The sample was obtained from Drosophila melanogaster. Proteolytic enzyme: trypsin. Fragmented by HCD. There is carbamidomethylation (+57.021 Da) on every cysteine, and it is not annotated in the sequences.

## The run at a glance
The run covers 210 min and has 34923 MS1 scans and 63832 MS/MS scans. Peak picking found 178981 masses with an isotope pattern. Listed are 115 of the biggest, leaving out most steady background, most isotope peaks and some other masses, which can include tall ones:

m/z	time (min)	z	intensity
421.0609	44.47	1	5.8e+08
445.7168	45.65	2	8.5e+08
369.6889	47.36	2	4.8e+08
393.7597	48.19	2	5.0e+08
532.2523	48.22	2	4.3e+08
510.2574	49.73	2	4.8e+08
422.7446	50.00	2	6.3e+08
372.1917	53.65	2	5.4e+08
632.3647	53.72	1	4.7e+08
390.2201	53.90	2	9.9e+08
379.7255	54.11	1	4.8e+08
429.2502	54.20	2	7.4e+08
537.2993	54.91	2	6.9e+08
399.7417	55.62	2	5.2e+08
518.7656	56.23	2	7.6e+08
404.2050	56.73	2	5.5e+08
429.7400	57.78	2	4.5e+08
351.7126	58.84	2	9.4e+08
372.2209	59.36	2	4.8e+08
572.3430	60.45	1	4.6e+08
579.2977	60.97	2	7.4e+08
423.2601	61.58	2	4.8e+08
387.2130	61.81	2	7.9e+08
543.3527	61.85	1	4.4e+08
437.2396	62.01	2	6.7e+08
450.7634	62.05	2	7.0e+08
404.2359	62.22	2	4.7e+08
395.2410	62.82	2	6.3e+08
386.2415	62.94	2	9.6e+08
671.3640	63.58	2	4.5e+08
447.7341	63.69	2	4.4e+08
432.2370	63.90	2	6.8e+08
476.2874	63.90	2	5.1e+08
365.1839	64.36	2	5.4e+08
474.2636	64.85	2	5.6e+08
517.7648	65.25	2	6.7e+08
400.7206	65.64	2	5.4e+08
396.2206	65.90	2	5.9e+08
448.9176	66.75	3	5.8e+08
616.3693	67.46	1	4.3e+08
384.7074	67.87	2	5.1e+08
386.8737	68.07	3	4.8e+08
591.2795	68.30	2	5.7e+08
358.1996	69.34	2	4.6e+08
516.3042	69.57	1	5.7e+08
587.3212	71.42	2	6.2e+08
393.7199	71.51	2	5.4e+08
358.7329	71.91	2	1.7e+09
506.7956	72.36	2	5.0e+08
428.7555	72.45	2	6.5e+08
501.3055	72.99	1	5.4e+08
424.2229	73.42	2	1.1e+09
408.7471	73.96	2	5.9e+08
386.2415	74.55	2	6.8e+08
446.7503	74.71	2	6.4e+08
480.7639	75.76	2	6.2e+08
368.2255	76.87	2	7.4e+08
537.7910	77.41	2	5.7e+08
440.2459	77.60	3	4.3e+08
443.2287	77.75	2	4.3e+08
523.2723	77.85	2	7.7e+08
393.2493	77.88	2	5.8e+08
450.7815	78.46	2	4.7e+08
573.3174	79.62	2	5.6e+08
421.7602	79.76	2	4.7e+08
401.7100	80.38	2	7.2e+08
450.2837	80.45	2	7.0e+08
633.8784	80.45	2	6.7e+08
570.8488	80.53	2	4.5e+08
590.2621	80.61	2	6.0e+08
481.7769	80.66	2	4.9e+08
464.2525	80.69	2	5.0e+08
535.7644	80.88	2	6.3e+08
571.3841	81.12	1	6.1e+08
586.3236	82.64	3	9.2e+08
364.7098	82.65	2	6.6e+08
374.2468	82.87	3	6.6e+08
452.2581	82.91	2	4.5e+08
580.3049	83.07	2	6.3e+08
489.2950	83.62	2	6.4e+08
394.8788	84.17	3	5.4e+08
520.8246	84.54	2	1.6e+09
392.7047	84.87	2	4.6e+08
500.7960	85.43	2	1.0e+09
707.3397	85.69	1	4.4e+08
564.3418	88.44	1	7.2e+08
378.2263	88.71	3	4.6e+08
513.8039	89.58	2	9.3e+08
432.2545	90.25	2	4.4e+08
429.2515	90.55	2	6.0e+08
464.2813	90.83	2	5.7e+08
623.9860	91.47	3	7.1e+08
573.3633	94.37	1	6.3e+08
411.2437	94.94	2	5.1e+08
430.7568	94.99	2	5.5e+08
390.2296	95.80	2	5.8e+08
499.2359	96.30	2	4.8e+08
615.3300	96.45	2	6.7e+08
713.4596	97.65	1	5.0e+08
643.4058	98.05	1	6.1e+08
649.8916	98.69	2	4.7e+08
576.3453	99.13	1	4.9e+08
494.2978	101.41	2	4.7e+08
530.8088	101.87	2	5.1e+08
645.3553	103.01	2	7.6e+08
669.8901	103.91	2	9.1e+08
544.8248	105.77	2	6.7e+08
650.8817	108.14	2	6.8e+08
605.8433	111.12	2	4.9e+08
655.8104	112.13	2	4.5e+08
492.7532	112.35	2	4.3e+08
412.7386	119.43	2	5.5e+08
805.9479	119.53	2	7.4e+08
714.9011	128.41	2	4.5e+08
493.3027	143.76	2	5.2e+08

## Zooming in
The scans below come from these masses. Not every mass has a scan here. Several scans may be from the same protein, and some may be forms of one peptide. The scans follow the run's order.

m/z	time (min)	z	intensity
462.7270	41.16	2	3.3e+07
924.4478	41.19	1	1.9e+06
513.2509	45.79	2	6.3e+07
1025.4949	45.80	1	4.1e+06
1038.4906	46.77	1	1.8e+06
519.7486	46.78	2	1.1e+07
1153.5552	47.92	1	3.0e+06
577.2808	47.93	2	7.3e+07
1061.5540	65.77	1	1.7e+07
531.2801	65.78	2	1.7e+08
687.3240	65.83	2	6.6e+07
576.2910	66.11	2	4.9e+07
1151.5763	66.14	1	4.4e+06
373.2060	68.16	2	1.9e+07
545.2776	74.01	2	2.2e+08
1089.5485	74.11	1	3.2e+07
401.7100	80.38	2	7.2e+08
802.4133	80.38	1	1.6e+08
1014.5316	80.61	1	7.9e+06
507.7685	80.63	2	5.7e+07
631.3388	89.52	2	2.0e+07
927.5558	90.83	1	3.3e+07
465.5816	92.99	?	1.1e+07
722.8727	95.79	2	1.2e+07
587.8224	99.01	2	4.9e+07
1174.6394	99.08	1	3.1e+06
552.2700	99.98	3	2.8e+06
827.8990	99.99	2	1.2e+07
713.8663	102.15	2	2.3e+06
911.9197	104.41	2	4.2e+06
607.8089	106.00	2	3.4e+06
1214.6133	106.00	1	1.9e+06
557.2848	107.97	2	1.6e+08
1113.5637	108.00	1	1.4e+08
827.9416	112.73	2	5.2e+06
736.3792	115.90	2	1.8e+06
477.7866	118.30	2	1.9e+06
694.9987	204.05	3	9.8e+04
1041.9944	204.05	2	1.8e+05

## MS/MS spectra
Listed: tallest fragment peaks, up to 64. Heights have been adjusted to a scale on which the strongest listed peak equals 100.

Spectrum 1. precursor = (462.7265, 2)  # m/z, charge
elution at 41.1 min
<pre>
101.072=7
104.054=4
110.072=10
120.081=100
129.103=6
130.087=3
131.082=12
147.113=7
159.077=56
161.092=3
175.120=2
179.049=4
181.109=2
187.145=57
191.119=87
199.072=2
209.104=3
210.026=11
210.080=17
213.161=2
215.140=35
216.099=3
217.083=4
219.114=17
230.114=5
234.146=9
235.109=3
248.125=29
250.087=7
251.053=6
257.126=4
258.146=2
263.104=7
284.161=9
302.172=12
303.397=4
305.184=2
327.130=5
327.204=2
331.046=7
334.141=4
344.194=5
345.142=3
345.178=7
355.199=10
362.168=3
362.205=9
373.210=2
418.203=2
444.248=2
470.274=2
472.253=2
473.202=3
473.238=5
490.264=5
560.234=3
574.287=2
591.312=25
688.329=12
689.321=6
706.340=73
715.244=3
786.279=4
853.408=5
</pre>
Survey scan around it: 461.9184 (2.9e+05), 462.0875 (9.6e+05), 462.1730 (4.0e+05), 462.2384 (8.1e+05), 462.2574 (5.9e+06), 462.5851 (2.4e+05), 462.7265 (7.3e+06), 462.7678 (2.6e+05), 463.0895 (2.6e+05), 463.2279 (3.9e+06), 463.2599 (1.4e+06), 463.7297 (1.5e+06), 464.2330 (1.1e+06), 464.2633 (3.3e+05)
ID: AFDTQQSK
Posterior probability: 99%
Fragment matches:
  101.072 immonium Q
  120.081 immonium F
  129.103 y1-H2O
  130.087 y1-NH3
  147.113 y1
  191.119 a2
  199.072 DT-H2O internal
  216.099 QS internal
  217.083 DT internal
  219.114 b2
  230.114 TQ internal
  234.146 y2
  235.109 FD-CO internal
  257.126 QQ internal
  263.104 FD internal
  327.130 DTQ-H2O internal
  334.141 b3
  344.194 y3-H2O
  345.142 DTQ internal
  345.178 y3-NH3
  362.205 y3
  418.203 y7-H2O²⁺
  472.253 y4-H2O
  473.202 DTQQ internal
  473.238 y4-NH3
  490.264 y4
  574.287 y5-NH3
  591.312 y5
  688.329 y6-H2O
  706.340 y6
  853.408 y7

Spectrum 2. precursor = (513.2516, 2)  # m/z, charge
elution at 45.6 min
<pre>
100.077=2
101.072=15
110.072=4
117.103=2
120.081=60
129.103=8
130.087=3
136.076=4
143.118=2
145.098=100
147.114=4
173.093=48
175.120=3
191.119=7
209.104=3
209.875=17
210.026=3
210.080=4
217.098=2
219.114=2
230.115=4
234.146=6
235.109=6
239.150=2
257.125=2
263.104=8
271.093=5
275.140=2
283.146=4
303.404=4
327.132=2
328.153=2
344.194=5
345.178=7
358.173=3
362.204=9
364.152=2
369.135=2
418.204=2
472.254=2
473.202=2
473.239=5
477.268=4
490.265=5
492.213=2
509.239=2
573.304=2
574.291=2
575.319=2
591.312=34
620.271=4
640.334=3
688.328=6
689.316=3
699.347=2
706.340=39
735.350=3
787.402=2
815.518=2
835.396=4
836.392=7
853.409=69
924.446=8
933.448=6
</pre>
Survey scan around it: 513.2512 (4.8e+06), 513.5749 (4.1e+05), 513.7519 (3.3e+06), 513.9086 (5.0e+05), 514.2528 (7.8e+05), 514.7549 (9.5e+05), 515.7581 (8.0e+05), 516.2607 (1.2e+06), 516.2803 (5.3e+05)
Relative to scan 1, the neutral mass is about 101.05 Da heavier. Shared peaks include that scan's y1, y2, y3, y4, y5, y6 and y7.
ID: TAFDTQQSK
Posterior probability: 99%
Fragment matches:
  101.072 immonium Q
  120.081 immonium F
  129.103 y1-H2O
  130.087 y1-NH3
  145.098 a2
  147.114 y1
  173.093 b2
  191.119 AF-CO internal
  219.114 AF internal
  230.115 TQ internal
  234.146 y2
  235.109 FD-CO internal
  257.125 QQ internal
  263.104 FD internal
  344.194 y3-H2O
  345.178 y3-NH3
  358.173 TQQ internal
  362.204 y3
  364.152 FDT internal
  418.204 y7-H2O²⁺
  472.254 y4-H2O
  473.202 DTQQ internal
  473.239 y4-NH3
  490.265 y4
  492.213 FDTQ internal
  573.304 y5-H2O
  574.291 y5-NH3
  591.312 y5
  688.328 y6-H2O
  689.316 y6-NH3
  706.340 y6
  835.396 y7-H2O
  853.409 y7
  924.446 y8

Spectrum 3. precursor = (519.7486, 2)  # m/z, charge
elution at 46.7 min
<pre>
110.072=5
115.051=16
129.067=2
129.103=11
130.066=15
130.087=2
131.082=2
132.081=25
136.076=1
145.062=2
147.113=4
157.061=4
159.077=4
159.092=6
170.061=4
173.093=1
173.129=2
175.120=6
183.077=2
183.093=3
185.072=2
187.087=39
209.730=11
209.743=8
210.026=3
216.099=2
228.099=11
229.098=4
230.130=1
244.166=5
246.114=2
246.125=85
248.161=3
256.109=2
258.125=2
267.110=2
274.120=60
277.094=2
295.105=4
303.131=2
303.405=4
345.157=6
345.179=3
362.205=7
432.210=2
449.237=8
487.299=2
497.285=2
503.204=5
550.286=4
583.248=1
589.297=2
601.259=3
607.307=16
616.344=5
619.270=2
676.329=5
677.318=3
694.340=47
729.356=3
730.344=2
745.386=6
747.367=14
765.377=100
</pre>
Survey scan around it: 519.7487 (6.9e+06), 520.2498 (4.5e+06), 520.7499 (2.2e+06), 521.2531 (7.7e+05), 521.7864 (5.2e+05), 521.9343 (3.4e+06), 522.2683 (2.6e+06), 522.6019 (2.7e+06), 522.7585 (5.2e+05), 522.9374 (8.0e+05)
ID: SWASGTSNTK
Posterior probability: 99%
Fragment matches:
  129.103 y1-H2O
  130.087 y1-NH3
  131.082 AS-CO internal
  145.062 SG internal
  147.113 y1
  159.077 AS internal
  159.092 immonium W
  216.099 NT internal
  230.130 WA-CO internal
  246.125 a2
  248.161 y2
  256.109 b2-H2O
  258.125 WA internal
  274.120 b2
  303.131 TSN internal
  345.157 b3
  345.179 y3-NH3
  362.205 y3
  432.210 y4-NH3
  449.237 y4
  550.286 y5
  589.297 y6-H2O
  607.307 y6
  676.329 y7-H2O
  677.318 y7-NH3
  694.340 y7
  747.367 y8-H2O
  765.377 y8

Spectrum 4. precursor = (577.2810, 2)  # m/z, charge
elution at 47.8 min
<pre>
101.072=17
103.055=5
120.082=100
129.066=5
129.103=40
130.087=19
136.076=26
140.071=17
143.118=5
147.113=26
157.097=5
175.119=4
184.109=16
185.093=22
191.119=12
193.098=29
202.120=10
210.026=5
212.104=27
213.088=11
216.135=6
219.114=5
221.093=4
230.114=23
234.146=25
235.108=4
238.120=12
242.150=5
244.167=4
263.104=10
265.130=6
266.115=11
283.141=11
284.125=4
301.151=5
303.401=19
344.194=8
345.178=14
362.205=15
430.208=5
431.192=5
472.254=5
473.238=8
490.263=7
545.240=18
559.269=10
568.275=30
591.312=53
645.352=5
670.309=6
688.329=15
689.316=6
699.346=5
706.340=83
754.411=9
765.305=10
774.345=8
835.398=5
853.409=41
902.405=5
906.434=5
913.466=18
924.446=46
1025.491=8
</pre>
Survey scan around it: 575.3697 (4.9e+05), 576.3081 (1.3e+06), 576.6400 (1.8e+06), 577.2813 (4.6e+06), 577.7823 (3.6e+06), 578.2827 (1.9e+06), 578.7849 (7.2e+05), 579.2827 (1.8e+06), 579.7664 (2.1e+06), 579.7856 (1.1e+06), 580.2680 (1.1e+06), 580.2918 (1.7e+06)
Relative to scan 2, the neutral mass is about 128.06 Da heavier. Recurring here: that scan's y1, y2, y3, y4, y5, y6, y7 and y8. Shifted by that mass: scan 2's b2 to 301.151 (b3 here).
ID: QTAFDTQQSK
Posterior probability: 99%
Fragment matches:
  101.072 a1
  120.082 immonium F
  129.103 y1-H2O
  130.087 y1-NH3
  147.113 y1
  191.119 AF-CO internal
  202.120 a2
  212.104 b2-H2O
  213.088 b2-NH3
  216.135 y2-H2O
  219.114 AF internal
  230.114 b2
  234.146 y2
  235.108 FD-CO internal
  263.104 FD internal
  283.141 b3-H2O
  284.125 b3-NH3
  301.151 b3
  344.194 y3-H2O
  345.178 y3-NH3
  362.205 y3
  430.208 b4-H2O
  431.192 b4-NH3
  472.254 y4-H2O
  473.238 y4-NH3
  490.263 y4
  545.240 b5-H2O
  568.275 parent-H2O²⁺
  591.312 y5
  688.329 y6-H2O
  689.316 y6-NH3
  706.340 y6
  774.345 b7-H2O
  835.398 y7-H2O
  853.409 y7
  902.405 b8-H2O
  906.434 y8-H2O
  924.446 y8
  1025.491 y9

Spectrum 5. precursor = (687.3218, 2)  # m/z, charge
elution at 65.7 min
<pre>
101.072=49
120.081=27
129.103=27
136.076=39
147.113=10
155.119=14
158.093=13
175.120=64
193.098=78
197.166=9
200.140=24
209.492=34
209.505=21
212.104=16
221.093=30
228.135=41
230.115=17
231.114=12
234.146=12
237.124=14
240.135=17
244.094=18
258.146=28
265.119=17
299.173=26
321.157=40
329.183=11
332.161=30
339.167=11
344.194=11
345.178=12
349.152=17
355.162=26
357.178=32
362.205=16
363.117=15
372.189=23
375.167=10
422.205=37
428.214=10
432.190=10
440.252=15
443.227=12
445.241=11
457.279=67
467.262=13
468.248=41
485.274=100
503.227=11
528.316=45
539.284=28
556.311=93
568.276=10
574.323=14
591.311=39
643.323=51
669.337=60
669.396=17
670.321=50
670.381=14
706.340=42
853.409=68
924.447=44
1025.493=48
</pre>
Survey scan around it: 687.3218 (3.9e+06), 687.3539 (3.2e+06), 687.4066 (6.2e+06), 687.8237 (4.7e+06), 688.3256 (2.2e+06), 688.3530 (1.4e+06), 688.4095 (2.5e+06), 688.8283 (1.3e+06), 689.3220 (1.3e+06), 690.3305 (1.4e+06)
Relative to scan 4, the neutral mass is about 220.08 Da heavier. Recurring here: that scan's y1, y2, y3, y5, y6, y7, y8 and y9.
ID: GYQTAFDTQQSK
Posterior probability: 99%
Fragment matches:
  101.072 immonium Q
  120.081 immonium F
  129.103 y1-H2O
  136.076 immonium Y
  147.113 y1
  193.098 a2
  221.093 b2
  234.146 y2
  321.157 a3
  344.194 y3-H2O
  345.178 y3-NH3
  349.152 b3
  362.205 y3
  432.190 b4-H2O
  503.227 b5-H2O
  568.276 y10-H2O²⁺
  591.311 y5
  706.340 y6
  853.409 y7
  924.447 y8
  1025.493 y9

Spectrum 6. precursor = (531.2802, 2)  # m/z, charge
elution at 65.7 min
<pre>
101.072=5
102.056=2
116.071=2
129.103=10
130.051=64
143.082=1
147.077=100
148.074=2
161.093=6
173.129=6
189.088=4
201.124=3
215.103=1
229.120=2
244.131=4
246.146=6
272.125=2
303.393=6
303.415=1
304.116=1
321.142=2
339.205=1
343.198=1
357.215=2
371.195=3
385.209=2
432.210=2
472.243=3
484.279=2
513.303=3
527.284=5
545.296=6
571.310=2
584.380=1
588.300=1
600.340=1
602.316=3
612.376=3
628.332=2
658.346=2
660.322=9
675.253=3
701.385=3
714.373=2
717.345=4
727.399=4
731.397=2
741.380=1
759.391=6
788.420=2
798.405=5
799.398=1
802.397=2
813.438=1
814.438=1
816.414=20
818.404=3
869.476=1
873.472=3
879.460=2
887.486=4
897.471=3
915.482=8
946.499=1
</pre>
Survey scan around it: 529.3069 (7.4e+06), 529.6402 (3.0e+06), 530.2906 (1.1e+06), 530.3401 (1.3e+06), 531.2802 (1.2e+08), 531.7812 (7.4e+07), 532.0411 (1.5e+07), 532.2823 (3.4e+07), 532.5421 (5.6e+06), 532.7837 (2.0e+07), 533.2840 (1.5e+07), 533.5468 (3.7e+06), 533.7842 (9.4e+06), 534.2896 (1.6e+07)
ID: TSDKLDVGVQ
Posterior probability: 99%
Fragment matches:
  101.072 immonium Q
  130.051 y1-NH3
  147.077 y1
  161.093 a2
  189.088 b2
  215.103 DV internal
  229.120 y2-NH3
  244.131 DK internal
  246.146 y2
  272.125 DVG internal
  304.116 b3
  357.215 DKL internal
  371.195 b7-H2O²⁺
  385.209 y4-NH3
  432.210 b4
  472.243 y9-NH3²⁺
  527.284 b5-H2O
  545.296 b5
  660.322 b6
  731.397 a7
  741.380 b7-H2O
  759.391 b7
  788.420 a8
  798.405 b8-H2O
  816.414 b8
  873.472 y8
  887.486 a9
  897.471 b9-H2O
  915.482 b9

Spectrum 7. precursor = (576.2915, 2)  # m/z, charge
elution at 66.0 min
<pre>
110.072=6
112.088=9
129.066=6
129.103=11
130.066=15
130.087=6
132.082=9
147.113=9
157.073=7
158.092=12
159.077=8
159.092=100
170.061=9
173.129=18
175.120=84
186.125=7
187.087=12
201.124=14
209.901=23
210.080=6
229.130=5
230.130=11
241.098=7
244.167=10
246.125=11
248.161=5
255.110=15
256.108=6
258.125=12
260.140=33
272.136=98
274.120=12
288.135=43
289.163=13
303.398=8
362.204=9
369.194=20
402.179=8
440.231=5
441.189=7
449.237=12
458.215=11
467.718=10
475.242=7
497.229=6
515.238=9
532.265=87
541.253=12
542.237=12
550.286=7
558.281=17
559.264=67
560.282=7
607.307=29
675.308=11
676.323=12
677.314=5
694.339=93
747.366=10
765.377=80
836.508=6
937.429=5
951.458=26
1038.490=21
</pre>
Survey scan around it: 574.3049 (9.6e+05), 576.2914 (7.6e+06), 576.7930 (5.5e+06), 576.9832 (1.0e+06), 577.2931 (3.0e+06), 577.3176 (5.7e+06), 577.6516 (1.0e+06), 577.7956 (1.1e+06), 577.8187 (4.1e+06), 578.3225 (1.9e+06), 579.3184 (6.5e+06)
Against scan 3, the neutral mass is about 113.09 Da heavier. Recurring here: scan 3's y1, y2, y3, y4, y5, y6, y7 and y8.
ID: LSWASGTSNTK
Posterior probability: 99%
Fragment matches:
  129.103 y1-H2O
  130.087 y1-NH3
  147.113 y1
  159.077 AS internal
  159.092 immonium W
  173.129 a2
  201.124 b2
  230.130 WA-CO internal
  246.125 SW-CO internal
  248.161 y2
  256.108 SW-H2O internal
  258.125 WA internal
  274.120 SW internal
  362.204 y3
  369.194 b3-H2O
  402.179 WASG internal
  440.231 b4-H2O
  449.237 y4
  467.718 y9-NH3²⁺
  550.286 y5
  607.307 y6
  676.323 y7-H2O
  677.314 y7-NH3
  694.339 y7
  747.366 y8-H2O
  765.377 y8
  951.458 y9
  1038.490 y10

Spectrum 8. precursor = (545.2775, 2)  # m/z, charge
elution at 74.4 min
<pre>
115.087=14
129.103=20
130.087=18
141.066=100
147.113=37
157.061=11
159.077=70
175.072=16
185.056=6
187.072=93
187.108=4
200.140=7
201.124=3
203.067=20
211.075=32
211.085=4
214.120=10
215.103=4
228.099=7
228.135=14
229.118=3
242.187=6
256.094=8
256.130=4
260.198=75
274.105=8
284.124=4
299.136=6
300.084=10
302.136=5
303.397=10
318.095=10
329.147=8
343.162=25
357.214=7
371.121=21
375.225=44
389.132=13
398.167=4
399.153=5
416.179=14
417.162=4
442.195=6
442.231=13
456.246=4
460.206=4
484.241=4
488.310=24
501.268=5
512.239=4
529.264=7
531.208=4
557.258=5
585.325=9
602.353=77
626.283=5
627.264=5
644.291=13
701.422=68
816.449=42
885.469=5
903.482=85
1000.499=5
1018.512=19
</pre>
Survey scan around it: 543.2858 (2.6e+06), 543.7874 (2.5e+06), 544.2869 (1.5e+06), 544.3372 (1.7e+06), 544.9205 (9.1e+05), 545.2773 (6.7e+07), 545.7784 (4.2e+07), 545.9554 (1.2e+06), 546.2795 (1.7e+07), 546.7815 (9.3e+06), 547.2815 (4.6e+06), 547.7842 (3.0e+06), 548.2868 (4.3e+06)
ID: ADSDVNIDLK
Posterior probability: 99%
Fragment matches:
  129.103 y1-H2O
  130.087 y1-NH3
  147.113 y1
  159.077 a2
  175.072 DS-CO internal
  185.056 DS-H2O internal
  187.072 b2
  187.108 DV-CO internal
  200.140 NI-CO internal
  201.124 ID-CO internal
  203.067 DS internal
  214.120 VN internal
  215.103 DV internal
  228.135 NI internal
  229.118 ID internal
  242.187 y2-H2O
  256.094 b3-H2O
  260.198 y2
  274.105 b3
  284.124 SDV-H2O internal
  300.084 DSD-H2O internal
  302.136 SDV internal
  318.095 DSD internal
  329.147 DVN internal
  343.162 NID internal
  357.214 y3-H2O
  371.121 b4-H2O
  375.225 y3
  389.132 b4
  416.179 SDVN internal
  417.162 DSDV internal
  442.231 DVNI internal
  456.246 NIDL internal
  488.310 y4
  585.325 y5-NH3
  602.353 y5
  701.422 y6
  816.449 y7
  885.469 y8-H2O
  903.482 y8
  1000.499 y9-H2O
  1018.512 y9

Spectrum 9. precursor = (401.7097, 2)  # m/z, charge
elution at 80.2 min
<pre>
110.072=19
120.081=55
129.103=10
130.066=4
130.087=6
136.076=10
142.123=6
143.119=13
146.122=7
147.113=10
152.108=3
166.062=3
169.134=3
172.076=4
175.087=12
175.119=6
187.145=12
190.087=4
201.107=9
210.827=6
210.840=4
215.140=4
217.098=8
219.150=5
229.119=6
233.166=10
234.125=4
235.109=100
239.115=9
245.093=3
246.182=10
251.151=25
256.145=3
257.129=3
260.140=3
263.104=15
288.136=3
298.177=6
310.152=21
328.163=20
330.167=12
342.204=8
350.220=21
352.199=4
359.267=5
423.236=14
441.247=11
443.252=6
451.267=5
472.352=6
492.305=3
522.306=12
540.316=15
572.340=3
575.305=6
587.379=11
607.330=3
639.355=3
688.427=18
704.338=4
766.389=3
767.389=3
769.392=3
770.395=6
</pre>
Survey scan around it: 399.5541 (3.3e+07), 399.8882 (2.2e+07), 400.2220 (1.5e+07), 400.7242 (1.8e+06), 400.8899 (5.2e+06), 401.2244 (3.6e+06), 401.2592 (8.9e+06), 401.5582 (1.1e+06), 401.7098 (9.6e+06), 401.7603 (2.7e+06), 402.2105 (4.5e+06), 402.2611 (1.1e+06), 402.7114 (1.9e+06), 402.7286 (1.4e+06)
ID: DFVLHTA
Posterior probability: 85%
Fragment matches:
  110.072 immonium H
  120.081 immonium F
  235.109 a2
  239.115 HT internal
  245.093 b2-H2O
  251.151 LH internal
  263.104 b2
  310.152 y3-H2O
  328.163 y3
  350.220 VLH internal
  352.199 LHT internal
  423.236 y4-H2O
  441.247 y4
  451.267 VLHT internal
  522.306 y5-H2O
  540.316 y5

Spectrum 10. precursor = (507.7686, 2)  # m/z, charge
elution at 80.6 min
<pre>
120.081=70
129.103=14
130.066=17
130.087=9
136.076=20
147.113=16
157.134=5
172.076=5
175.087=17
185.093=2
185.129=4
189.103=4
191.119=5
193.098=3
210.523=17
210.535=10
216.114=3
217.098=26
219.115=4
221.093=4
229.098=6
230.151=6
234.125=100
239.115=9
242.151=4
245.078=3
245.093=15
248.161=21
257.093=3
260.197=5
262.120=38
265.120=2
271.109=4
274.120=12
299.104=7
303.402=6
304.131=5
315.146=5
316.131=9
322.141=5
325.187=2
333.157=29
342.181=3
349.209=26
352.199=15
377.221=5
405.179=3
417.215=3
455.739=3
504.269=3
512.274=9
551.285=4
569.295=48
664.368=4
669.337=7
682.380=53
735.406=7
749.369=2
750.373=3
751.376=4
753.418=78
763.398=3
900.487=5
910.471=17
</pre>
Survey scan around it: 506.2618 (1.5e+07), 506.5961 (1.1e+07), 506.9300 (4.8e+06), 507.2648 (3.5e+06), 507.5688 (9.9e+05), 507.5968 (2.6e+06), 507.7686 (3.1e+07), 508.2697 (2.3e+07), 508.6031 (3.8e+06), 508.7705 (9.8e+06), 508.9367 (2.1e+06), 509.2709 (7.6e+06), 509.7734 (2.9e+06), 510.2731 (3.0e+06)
ID: NFALGYTTK
Posterior probability: 99%
Fragment matches:
  120.081 immonium F
  129.103 y1-H2O
  130.087 y1-NH3
  136.076 immonium Y
  147.113 y1
  157.134 AL-CO internal
  185.129 AL internal
  191.119 FA-CO internal
  193.098 GY-CO internal
  219.115 FA internal
  221.093 GY internal
  230.151 y2-H2O
  234.125 a2
  242.151 ALG internal
  245.093 b2-NH3
  248.161 y2
  262.120 b2
  265.120 YT internal
  304.131 GYT-H2O internal
  315.146 b3-H2O
  316.131 b3-NH3
  322.141 GYT internal
  333.157 b3
  349.209 y3
  512.274 y4
  551.285 y5-H2O
  569.295 y5
  664.368 y6-H2O
  682.380 y6
  735.406 y7-H2O
  749.369 b7-H2O
  753.418 y7
  900.487 y8

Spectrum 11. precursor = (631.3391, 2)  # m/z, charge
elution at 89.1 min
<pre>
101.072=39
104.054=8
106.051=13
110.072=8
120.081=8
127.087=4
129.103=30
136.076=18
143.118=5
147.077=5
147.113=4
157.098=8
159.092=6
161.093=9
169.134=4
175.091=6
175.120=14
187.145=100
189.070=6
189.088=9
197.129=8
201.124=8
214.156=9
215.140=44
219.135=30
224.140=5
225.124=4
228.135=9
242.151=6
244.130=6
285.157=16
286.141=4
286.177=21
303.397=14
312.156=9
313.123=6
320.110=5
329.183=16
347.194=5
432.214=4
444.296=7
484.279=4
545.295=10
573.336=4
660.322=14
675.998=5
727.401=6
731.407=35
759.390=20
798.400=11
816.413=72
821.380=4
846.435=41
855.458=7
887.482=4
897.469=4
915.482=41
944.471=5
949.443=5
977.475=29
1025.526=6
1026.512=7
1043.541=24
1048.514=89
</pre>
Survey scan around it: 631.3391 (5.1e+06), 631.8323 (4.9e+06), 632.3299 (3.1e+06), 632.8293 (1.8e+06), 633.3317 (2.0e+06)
Relative to scan 6, the neutral mass is about 200.12 Da heavier. Recurring here: scan 6's b2, b4, b5, b6, b7, b8 and b9. Shifted by that mass: that scan's y1 to 347.194 (y3 here).
ID: TSDKLDVGVQLS
Posterior probability: 99%
Fragment matches:
  101.072 immonium Q
  106.051 y1
  161.093 a2
  189.088 b2
  201.124 y2-H2O
  219.135 y2
  285.157 GVQ internal
  329.183 y3-H2O
  347.194 y3
  432.214 b4
  545.295 b5
  660.322 b6
  759.390 b7
  798.400 b8-H2O
  816.413 b8
  887.482 a9
  897.469 b9-H2O
  915.482 b9
  1025.526 b10-H2O
  1026.512 b10-NH3
  1043.541 b10

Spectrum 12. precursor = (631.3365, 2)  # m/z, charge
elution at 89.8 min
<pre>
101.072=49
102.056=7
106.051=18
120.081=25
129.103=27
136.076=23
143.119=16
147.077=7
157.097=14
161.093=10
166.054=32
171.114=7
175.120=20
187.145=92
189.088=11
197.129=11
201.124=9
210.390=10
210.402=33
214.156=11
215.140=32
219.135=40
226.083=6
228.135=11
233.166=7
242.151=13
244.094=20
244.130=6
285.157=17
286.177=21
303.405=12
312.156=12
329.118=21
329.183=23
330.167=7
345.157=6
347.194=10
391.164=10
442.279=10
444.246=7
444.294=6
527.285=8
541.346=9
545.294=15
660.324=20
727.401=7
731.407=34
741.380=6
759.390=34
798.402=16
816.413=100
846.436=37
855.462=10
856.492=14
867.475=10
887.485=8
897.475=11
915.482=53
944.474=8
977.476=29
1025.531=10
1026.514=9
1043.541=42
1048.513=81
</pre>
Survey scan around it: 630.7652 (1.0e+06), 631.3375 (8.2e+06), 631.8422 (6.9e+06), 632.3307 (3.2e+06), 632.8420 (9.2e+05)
Same precursor as scan 11. Recurring here: that scan's b6, b7, b8, b9, b10, y1, y2 and y3.
ID: TSDKLDVGVQLS
Posterior probability: 99%
Fragment matches:
  101.072 immonium Q
  106.051 y1
  161.093 a2
  189.088 b2
  201.124 y2-H2O
  219.135 y2
  285.157 GVQ internal
  329.183 y3-H2O
  330.167 y3-NH3
  347.194 y3
  444.246 SDKL internal
  527.285 b5-H2O
  545.294 b5
  660.324 b6
  741.380 b7-H2O
  759.390 b7
  798.402 b8-H2O
  816.413 b8
  887.485 a9
  897.475 b9-H2O
  915.482 b9
  1025.531 b10-H2O
  1026.514 b10-NH3
  1043.541 b10

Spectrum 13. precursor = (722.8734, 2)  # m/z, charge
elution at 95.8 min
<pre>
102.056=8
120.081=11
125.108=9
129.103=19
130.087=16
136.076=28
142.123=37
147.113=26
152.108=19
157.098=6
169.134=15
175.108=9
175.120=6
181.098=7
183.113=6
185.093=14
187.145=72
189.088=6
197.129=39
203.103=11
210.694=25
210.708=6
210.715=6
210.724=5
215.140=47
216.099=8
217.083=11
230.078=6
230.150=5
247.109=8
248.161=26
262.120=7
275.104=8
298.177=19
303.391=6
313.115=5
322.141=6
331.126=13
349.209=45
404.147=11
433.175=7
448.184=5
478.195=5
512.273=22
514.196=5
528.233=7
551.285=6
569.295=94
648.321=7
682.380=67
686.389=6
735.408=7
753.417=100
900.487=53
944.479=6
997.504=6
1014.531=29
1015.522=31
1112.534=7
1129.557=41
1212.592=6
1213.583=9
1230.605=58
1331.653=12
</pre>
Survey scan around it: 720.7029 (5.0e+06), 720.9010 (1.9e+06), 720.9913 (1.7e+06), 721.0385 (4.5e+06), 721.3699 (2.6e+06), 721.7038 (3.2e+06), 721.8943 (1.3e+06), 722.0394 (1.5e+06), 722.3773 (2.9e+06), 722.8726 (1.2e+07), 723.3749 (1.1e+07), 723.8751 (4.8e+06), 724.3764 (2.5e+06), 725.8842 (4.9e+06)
Compared with scan 10, this peptide measures about 430.21 Da heavier. Recurring here: that scan's y1, y2, y3, y4, y5, y6, y7 and y8.
ID: LTTN(deam)NFALGYTTK
Posterior probability: 70%
Other contenders: LTTNN(deam)FALGYTTK (confidence 30%)
Too few site-determining ions to place the modification firmly.
Fragment matches for the first candidate:
  120.081 immonium F
  129.103 y1-H2O
  130.087 y1-NH3
  136.076 immonium Y
  147.113 y1
  175.108 TT-CO internal
  185.093 TT-H2O internal
  187.145 a2
  189.088 TN(deam)-CO internal
  197.129 b2-H2O
  203.103 TT internal
  215.140 b2
  217.083 TN(deam) internal
  230.078 N(deam)N internal
  230.150 y2-H2O
  248.161 y2
  262.120 NF internal
  298.177 b3-H2O
  313.115 TN(deam)N-H2O internal
  322.141 GYT internal
  331.126 TN(deam)N internal
  349.209 y3
  448.184 N(deam)NFA internal
  478.195 TN(deam)NF internal
  512.273 y4
  528.233 b5-NH3
  551.285 y5-H2O
  569.295 y5
  682.380 y6
  735.408 y7-H2O
  753.417 y7
  900.487 y8
  997.504 y9-NH3
  1014.531 y9
  1112.534 y10-NH3
  1129.557 y10
  1212.592 y11-H2O
  1213.583 y11-NH3
  1230.605 y11
  1331.653 y12

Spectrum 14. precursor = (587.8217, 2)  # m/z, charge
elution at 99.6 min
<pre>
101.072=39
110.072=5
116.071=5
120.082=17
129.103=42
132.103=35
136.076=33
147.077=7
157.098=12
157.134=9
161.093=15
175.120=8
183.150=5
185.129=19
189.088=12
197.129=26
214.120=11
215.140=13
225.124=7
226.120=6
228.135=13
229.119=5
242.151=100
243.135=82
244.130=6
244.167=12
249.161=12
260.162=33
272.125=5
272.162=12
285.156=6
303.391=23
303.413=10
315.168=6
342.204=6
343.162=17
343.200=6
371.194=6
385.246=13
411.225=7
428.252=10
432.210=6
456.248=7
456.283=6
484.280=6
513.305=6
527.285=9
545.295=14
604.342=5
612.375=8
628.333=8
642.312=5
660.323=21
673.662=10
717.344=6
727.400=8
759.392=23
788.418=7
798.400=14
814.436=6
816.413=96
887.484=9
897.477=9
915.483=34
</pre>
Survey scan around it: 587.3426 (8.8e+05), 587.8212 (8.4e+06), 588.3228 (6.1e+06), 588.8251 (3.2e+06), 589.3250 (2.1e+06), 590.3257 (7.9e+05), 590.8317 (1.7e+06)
Against scan 12, the neutral mass is about 87.03 Da lighter. Recurring here: scan 12's b2, b5, b6, b7, b8 and b9. Moved by the same mass: that scan's y2 to 132.103 (y1 here), y3 to 260.162 (y2 here).
ID: TSDKLDVGVQL
Posterior probability: 99%
Fragment matches:
  101.072 immonium Q
  129.103 VG-CO internal
  132.103 y1
  157.098 VG internal
  161.093 a2
  189.088 b2
  228.135 VQ internal
  229.119 LD internal
  242.151 y2-H2O
  243.135 y2-NH3
  244.130 DK internal
  260.162 y2
  272.125 DVG internal
  285.156 GVQ internal
  342.204 y3-NH3
  371.194 b7-H2O²⁺
  432.210 b4
  456.283 KLDV internal
  527.285 b5-H2O
  545.295 b5
  642.312 b6-H2O
  660.323 b6
  759.392 b7
  788.418 a8
  798.400 b8-H2O
  816.413 b8
  887.484 a9
  897.477 b9-H2O
  915.483 b9

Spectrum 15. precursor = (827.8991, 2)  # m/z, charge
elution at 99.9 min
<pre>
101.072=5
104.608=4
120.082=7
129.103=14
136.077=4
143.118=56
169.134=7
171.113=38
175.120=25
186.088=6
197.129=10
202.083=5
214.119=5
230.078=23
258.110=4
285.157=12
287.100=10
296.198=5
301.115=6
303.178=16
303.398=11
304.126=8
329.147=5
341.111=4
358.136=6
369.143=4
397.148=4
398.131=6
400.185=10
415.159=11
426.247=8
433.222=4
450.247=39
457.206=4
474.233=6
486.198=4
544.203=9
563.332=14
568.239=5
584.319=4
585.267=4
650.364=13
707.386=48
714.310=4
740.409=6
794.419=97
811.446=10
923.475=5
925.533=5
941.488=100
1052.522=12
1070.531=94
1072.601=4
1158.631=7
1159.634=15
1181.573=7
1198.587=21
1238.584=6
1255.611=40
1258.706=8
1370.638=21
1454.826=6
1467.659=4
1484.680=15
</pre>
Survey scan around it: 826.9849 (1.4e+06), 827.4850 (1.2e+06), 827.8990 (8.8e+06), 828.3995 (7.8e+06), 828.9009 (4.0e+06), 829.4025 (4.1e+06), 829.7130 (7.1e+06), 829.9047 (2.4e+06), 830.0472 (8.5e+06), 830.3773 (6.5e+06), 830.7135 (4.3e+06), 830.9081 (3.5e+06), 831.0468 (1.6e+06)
ID: AVNDGQEFSGSIFQR
Posterior probability: 99%
Fragment matches:
  101.072 immonium Q
  120.082 immonium F
  143.118 a2
  171.113 b2
  175.120 y1
  186.088 GQ internal
  202.083 ND-CO internal
  214.119 VN internal
  230.078 ND internal
  258.110 QE internal
  285.157 b3
  287.100 NDG internal
  301.115 DGQ internal
  303.178 y2
  329.147 VND internal
  400.185 b4
  415.159 NDGQ internal
  433.222 y3-NH3
  450.247 y3
  457.206 b5
  563.332 y4
  568.239 b6-NH3
  585.267 b6
  650.364 y5
  707.386 y6
  714.310 b7
  794.419 y7
  923.475 y8-H2O
  941.488 y8
  1052.522 y9-H2O
  1070.531 y9
  1181.573 y10-NH3
  1198.587 y10
  1238.584 y11-NH3
  1255.611 y11
  1370.638 y12
  1467.659 y13-NH3
  1484.680 y13

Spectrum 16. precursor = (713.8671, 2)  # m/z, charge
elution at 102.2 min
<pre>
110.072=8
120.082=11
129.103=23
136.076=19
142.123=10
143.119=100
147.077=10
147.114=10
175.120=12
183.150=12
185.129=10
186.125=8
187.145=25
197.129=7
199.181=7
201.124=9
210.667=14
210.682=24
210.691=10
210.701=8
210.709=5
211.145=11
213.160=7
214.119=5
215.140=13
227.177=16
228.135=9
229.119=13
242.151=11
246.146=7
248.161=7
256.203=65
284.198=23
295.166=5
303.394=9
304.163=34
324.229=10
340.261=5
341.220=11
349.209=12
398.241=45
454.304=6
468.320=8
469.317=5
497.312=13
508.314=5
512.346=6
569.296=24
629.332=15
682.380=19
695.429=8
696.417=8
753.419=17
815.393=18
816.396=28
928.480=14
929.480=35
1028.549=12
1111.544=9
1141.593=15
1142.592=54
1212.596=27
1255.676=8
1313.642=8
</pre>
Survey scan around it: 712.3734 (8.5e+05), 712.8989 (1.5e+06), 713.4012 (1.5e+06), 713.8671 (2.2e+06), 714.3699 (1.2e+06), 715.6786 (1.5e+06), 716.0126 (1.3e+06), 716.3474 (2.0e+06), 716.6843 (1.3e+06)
ID: LTTN(-nh3)NFALGYTTK
Posterior probability: 35%
Other contenders: LTTNN(-nh3)FALGYTTK (confidence 35%)
Too few site-determining ions to place the modification firmly.
Fragment matches for the first candidate:
  120.082 immonium F
  129.103 y1-H2O
  136.076 immonium Y
  147.114 y1
  187.145 a2
  197.129 b2-H2O
  215.140 b2
  242.151 ALG internal
  248.161 y2
  349.209 y3
  569.296 y5
  682.380 y6
  753.419 y7
  1111.544 y10
  1212.596 y11
  1313.642 y12

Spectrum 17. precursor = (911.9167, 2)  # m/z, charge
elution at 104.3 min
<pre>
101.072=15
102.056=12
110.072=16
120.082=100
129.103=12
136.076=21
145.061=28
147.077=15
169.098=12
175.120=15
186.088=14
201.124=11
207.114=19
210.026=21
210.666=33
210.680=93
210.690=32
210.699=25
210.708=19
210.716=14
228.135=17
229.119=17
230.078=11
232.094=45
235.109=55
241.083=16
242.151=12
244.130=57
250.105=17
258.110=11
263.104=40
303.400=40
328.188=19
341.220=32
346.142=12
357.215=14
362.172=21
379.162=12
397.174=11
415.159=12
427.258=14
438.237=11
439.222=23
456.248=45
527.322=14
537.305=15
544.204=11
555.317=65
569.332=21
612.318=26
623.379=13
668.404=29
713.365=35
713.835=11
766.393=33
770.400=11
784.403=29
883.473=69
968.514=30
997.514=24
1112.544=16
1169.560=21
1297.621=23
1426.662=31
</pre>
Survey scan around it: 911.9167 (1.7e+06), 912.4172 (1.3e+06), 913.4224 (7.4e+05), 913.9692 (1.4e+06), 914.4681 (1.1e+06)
ID: DFVLHTAVNDGQEFSGS
Posterior probability: 99%
Fragment matches:
  101.072 immonium Q
  102.056 immonium E
  110.072 immonium H
  120.082 immonium F
  145.061 y2-H2O
  186.088 GQ internal
  230.078 ND internal
  232.094 y3-H2O
  235.109 a2
  250.105 y3
  258.110 QE internal
  263.104 b2
  362.172 b3
  379.162 y4-H2O
  397.174 y4
  415.159 NDGQ internal
  612.318 b5
  713.365 b6
  713.835 b13²⁺
  766.393 b7-H2O
  784.403 b7
  883.473 b8
  997.514 b9
  1112.544 b10
  1169.560 b11
  1297.621 b12
  1426.662 b13

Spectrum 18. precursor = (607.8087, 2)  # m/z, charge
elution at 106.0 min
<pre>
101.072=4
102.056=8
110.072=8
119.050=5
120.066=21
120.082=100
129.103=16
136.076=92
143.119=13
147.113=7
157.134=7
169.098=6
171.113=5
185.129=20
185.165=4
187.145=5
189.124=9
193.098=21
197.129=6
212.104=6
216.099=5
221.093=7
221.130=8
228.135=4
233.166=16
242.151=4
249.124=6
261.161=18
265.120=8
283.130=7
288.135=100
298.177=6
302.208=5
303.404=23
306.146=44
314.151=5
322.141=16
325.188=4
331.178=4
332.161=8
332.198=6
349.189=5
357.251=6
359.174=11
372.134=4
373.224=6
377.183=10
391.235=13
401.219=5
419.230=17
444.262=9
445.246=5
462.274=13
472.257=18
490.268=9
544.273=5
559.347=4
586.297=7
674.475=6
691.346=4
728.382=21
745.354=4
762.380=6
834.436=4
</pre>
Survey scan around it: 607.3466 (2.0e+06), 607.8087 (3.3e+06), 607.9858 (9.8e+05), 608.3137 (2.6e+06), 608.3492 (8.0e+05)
ID: LTTNNFALGYT
Posterior probability: 90%
Fragment matches:
  102.056 y1-H2O
  120.066 y1
  120.082 immonium F
  136.076 immonium Y
  187.145 a2
  197.129 b2-H2O
  242.151 ALG internal
  265.120 y2-H2O
  283.130 y2
  298.177 b3-H2O
  322.141 y3-H2O
  332.198 FAL internal
  544.273 b5
  691.346 b6
  745.354 b7-NH3
  762.380 b7

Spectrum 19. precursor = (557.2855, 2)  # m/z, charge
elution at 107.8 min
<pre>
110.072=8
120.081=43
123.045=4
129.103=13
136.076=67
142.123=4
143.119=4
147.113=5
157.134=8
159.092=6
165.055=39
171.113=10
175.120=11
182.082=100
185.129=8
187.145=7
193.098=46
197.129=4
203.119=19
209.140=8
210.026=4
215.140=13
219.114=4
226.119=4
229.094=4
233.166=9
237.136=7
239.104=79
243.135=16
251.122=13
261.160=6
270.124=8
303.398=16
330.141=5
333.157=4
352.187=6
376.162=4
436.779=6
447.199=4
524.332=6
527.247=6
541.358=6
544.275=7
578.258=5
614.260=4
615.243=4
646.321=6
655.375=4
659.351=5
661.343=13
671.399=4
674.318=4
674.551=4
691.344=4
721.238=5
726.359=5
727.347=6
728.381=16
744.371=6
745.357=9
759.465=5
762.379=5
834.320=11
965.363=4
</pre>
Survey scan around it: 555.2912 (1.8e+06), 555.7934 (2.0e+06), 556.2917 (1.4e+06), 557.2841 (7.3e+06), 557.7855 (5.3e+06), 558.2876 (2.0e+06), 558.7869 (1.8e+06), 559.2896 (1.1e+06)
Relative to scan 18, this peptide measures about 101.05 Da lighter. Shared peaks include scan 18's b5, b6 and b7. Moved by the same mass: that scan's y2 to 182.082 (y1 here).
ID: LTTNNFALGY
Posterior probability: 99%
Fragment matches:
  120.081 immonium F
  136.076 immonium Y
  143.119 LG-CO internal
  157.134 AL-CO internal
  171.113 LG internal
  182.082 y1
  185.129 AL internal
  187.145 a2
  197.129 b2-H2O
  215.140 b2
  219.114 FA internal
  229.094 NN internal
  239.104 y2
  330.141 TNN internal
  333.157 NFA internal
  352.187 y3
  376.162 NNF internal
  447.199 NNFA internal
  527.247 b5-NH3
  544.275 b5
  674.318 b6-NH3
  691.344 b6
  744.371 b7-H2O
  745.357 b7-NH3
  762.379 b7

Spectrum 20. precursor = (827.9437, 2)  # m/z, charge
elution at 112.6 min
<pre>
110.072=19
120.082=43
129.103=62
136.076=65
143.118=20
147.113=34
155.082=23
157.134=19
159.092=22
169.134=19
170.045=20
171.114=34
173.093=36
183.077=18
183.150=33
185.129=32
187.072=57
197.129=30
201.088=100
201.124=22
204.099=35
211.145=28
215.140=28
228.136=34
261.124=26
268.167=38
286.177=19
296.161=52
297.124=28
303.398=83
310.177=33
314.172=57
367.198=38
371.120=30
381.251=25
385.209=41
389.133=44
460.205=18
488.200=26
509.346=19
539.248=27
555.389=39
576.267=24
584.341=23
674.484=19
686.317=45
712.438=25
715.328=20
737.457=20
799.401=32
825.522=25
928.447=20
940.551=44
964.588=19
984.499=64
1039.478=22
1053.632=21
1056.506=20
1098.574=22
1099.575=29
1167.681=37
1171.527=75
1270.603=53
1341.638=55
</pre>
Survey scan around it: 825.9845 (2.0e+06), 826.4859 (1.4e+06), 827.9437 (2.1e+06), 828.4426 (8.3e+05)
Compared with scan 8, the neutral mass is about 565.33 Da heavier. The peaks in common include scan 8's b2 and b4. Shifted by that mass: scan 8's y1 to 712.438 (y7 here), y2 to 825.522 (y8 here), y3 to 940.551 (y9 here), y4 to 1053.632 (y10 here), y5 to 1167.681 (y11 here).
ID: ADSDVNIDLKGPLINA
Posterior probability: 99%
Fragment matches:
  187.072 b2
  204.099 y2
  371.120 b4-H2O
  389.133 b4
  460.205 a5
  488.200 b5
  584.341 y6
  712.438 y7
  715.328 b7
  825.522 y8
  940.551 y9
  1053.632 y10
  1167.681 y11

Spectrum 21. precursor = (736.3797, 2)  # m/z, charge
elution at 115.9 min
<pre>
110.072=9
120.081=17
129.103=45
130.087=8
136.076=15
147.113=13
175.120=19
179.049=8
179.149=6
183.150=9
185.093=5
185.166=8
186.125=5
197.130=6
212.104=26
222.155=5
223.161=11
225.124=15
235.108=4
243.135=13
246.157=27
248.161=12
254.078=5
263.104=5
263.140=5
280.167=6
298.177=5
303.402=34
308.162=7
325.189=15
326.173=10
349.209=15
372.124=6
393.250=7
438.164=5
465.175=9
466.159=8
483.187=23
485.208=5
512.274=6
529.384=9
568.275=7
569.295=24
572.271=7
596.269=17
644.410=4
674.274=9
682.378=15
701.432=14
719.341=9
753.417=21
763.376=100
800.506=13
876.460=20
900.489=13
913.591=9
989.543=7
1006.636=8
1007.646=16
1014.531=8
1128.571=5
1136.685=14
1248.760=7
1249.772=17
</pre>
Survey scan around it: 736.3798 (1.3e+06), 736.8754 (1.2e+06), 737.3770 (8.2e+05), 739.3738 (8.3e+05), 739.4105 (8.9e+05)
Relative to scan 10, this peptide measures about 457.22 Da heavier. Recurring here: that scan's y1, y2, y3, y4, y5, y6, y7 and y8. Moved by the same mass: that scan's b2 to 719.341 (b6 here).
ID: (fo)-LTTNNFALGYTTK
Posterior probability: 90%
Fragment matches:
  120.081 immonium F
  129.103 y1-H2O
  130.087 y1-NH3
  136.076 immonium Y
  147.113 y1
  225.124 b2-H2O
  243.135 b2
  248.161 y2
  326.173 b3-H2O
  349.209 y3
  512.274 y4
  569.295 y5
  572.271 b5
  682.378 y6
  719.341 b6
  753.417 y7
  900.489 y8
  1014.531 y9
  1128.571 y10

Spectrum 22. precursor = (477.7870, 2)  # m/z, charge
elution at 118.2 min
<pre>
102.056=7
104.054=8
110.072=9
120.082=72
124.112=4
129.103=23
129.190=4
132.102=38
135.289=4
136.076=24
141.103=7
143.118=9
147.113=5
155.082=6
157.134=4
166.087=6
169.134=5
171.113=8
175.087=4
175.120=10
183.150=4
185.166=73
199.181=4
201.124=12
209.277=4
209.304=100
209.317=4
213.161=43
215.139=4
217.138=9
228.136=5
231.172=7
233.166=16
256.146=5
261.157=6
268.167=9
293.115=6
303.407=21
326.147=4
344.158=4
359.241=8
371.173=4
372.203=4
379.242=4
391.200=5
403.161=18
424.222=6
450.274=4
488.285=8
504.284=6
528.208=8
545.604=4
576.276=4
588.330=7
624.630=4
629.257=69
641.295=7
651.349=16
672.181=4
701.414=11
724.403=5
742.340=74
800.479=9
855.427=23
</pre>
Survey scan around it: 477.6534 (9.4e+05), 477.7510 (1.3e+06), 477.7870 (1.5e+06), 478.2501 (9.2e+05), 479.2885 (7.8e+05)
ID: GPLINASAVL
Posterior probability: 35%
Fragment matches:
  132.102 y1
  155.082 b2
  213.161 y2-H2O
  231.172 y2
  268.167 b3
  724.403 b8

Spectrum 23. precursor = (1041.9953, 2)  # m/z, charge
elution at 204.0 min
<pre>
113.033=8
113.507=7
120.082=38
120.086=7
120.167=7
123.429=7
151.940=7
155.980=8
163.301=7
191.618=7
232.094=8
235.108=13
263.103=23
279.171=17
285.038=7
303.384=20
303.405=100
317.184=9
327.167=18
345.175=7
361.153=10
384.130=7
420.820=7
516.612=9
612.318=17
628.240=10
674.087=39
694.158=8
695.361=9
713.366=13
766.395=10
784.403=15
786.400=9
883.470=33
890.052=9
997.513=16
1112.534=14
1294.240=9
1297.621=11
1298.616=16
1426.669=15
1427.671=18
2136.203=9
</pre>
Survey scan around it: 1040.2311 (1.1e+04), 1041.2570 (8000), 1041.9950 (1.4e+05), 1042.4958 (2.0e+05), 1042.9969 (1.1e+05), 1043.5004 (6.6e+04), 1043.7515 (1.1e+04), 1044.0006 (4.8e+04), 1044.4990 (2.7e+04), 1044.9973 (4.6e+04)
Relative to scan 17, this peptide measures about 260.16 Da heavier. Shared peaks include that scan's b5, b6, b7, b8, b9, b10, b12 and b13.
ID: DFVLHTAVNDGQEFSGSIF
Posterior probability: 99%
Fragment matches:
  120.082 immonium F
  232.094 SGS internal
  235.108 a2
  263.103 b2
  279.171 y2
  612.318 b5
  695.361 b6-H2O
  713.366 b6
  766.395 b7-H2O
  784.403 b7
  883.470 b8
  997.513 b9
  1112.534 b10
  1297.621 b12
  1298.616 b12 13C
  1426.669 b13
  1427.671 b13 13C

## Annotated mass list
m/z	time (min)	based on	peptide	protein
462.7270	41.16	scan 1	AFDTQQSK	porin
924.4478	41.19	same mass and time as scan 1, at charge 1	AFDTQQSK	porin
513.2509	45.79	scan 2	TAFDTQQSK	porin
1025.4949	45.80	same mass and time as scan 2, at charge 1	TAFDTQQSK	porin
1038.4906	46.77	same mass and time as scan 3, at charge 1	SWASGTSNTK	porin
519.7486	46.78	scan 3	SWASGTSNTK	porin
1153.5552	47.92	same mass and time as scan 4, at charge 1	QTAFDTQQSK	porin
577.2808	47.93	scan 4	QTAFDTQQSK	porin
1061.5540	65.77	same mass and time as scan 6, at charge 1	TSDKLDVGVQ	porin
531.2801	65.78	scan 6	TSDKLDVGVQ	porin
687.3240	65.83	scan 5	GYQTAFDTQQSK	porin
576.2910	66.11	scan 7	LSWASGTSNTK	porin
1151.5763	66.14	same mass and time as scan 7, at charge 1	LSWASGTSNTK	porin
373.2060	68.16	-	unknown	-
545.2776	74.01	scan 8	ADSDVNIDLK	porin
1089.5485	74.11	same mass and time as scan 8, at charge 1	ADSDVNIDLK	porin
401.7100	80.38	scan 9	DFVLHTA	porin
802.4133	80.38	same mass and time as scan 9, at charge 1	DFVLHTA	porin
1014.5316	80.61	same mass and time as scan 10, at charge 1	NFALGYTTK	porin
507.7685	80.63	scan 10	NFALGYTTK	porin
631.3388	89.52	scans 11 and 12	TSDKLDVGVQLS	porin
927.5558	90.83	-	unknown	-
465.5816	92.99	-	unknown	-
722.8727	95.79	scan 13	LTTN(deam)NFALGYTTK (site uncertain)	porin
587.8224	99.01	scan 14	TSDKLDVGVQL	porin
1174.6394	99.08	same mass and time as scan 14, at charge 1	TSDKLDVGVQL	porin
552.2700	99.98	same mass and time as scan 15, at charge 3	AVNDGQEFSGSIFQR	porin
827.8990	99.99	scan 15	AVNDGQEFSGSIFQR	porin
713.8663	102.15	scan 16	LTTN(-nh3)NFALGYTTK (only a guess)	porin, if the peptide is right
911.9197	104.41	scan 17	DFVLHTAVNDGQEFSGS	porin
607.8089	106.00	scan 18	LTTNNFALGYT	porin
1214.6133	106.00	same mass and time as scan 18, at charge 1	LTTNNFALGYT	porin
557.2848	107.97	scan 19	LTTNNFALGY	porin
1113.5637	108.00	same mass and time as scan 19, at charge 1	LTTNNFALGY	porin
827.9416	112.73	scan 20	ADSDVNIDLKGPLINA	porin
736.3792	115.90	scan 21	(fo)-LTTNNFALGYTTK	porin
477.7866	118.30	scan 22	GPLINASAVL (only a guess)	porin, if the peptide is right
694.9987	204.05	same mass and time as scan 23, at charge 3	DFVLHTAVNDGQEFSGSIF	porin
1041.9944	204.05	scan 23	DFVLHTAVNDGQEFSGSIF	porin

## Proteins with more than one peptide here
- Scans 1, 2, 3, 4, 5, 6, 7, 8, 9, 10, 11, 12, 13, 14, 15, 17, 18, 19, 20, 21 and 23: 19 peptides of Voltage-dependent anion-selective channel (porin, Q94920). These scans cover residues 124-139 and 151-217 of its 282 residues. Scans 16 and 22 may belong here too.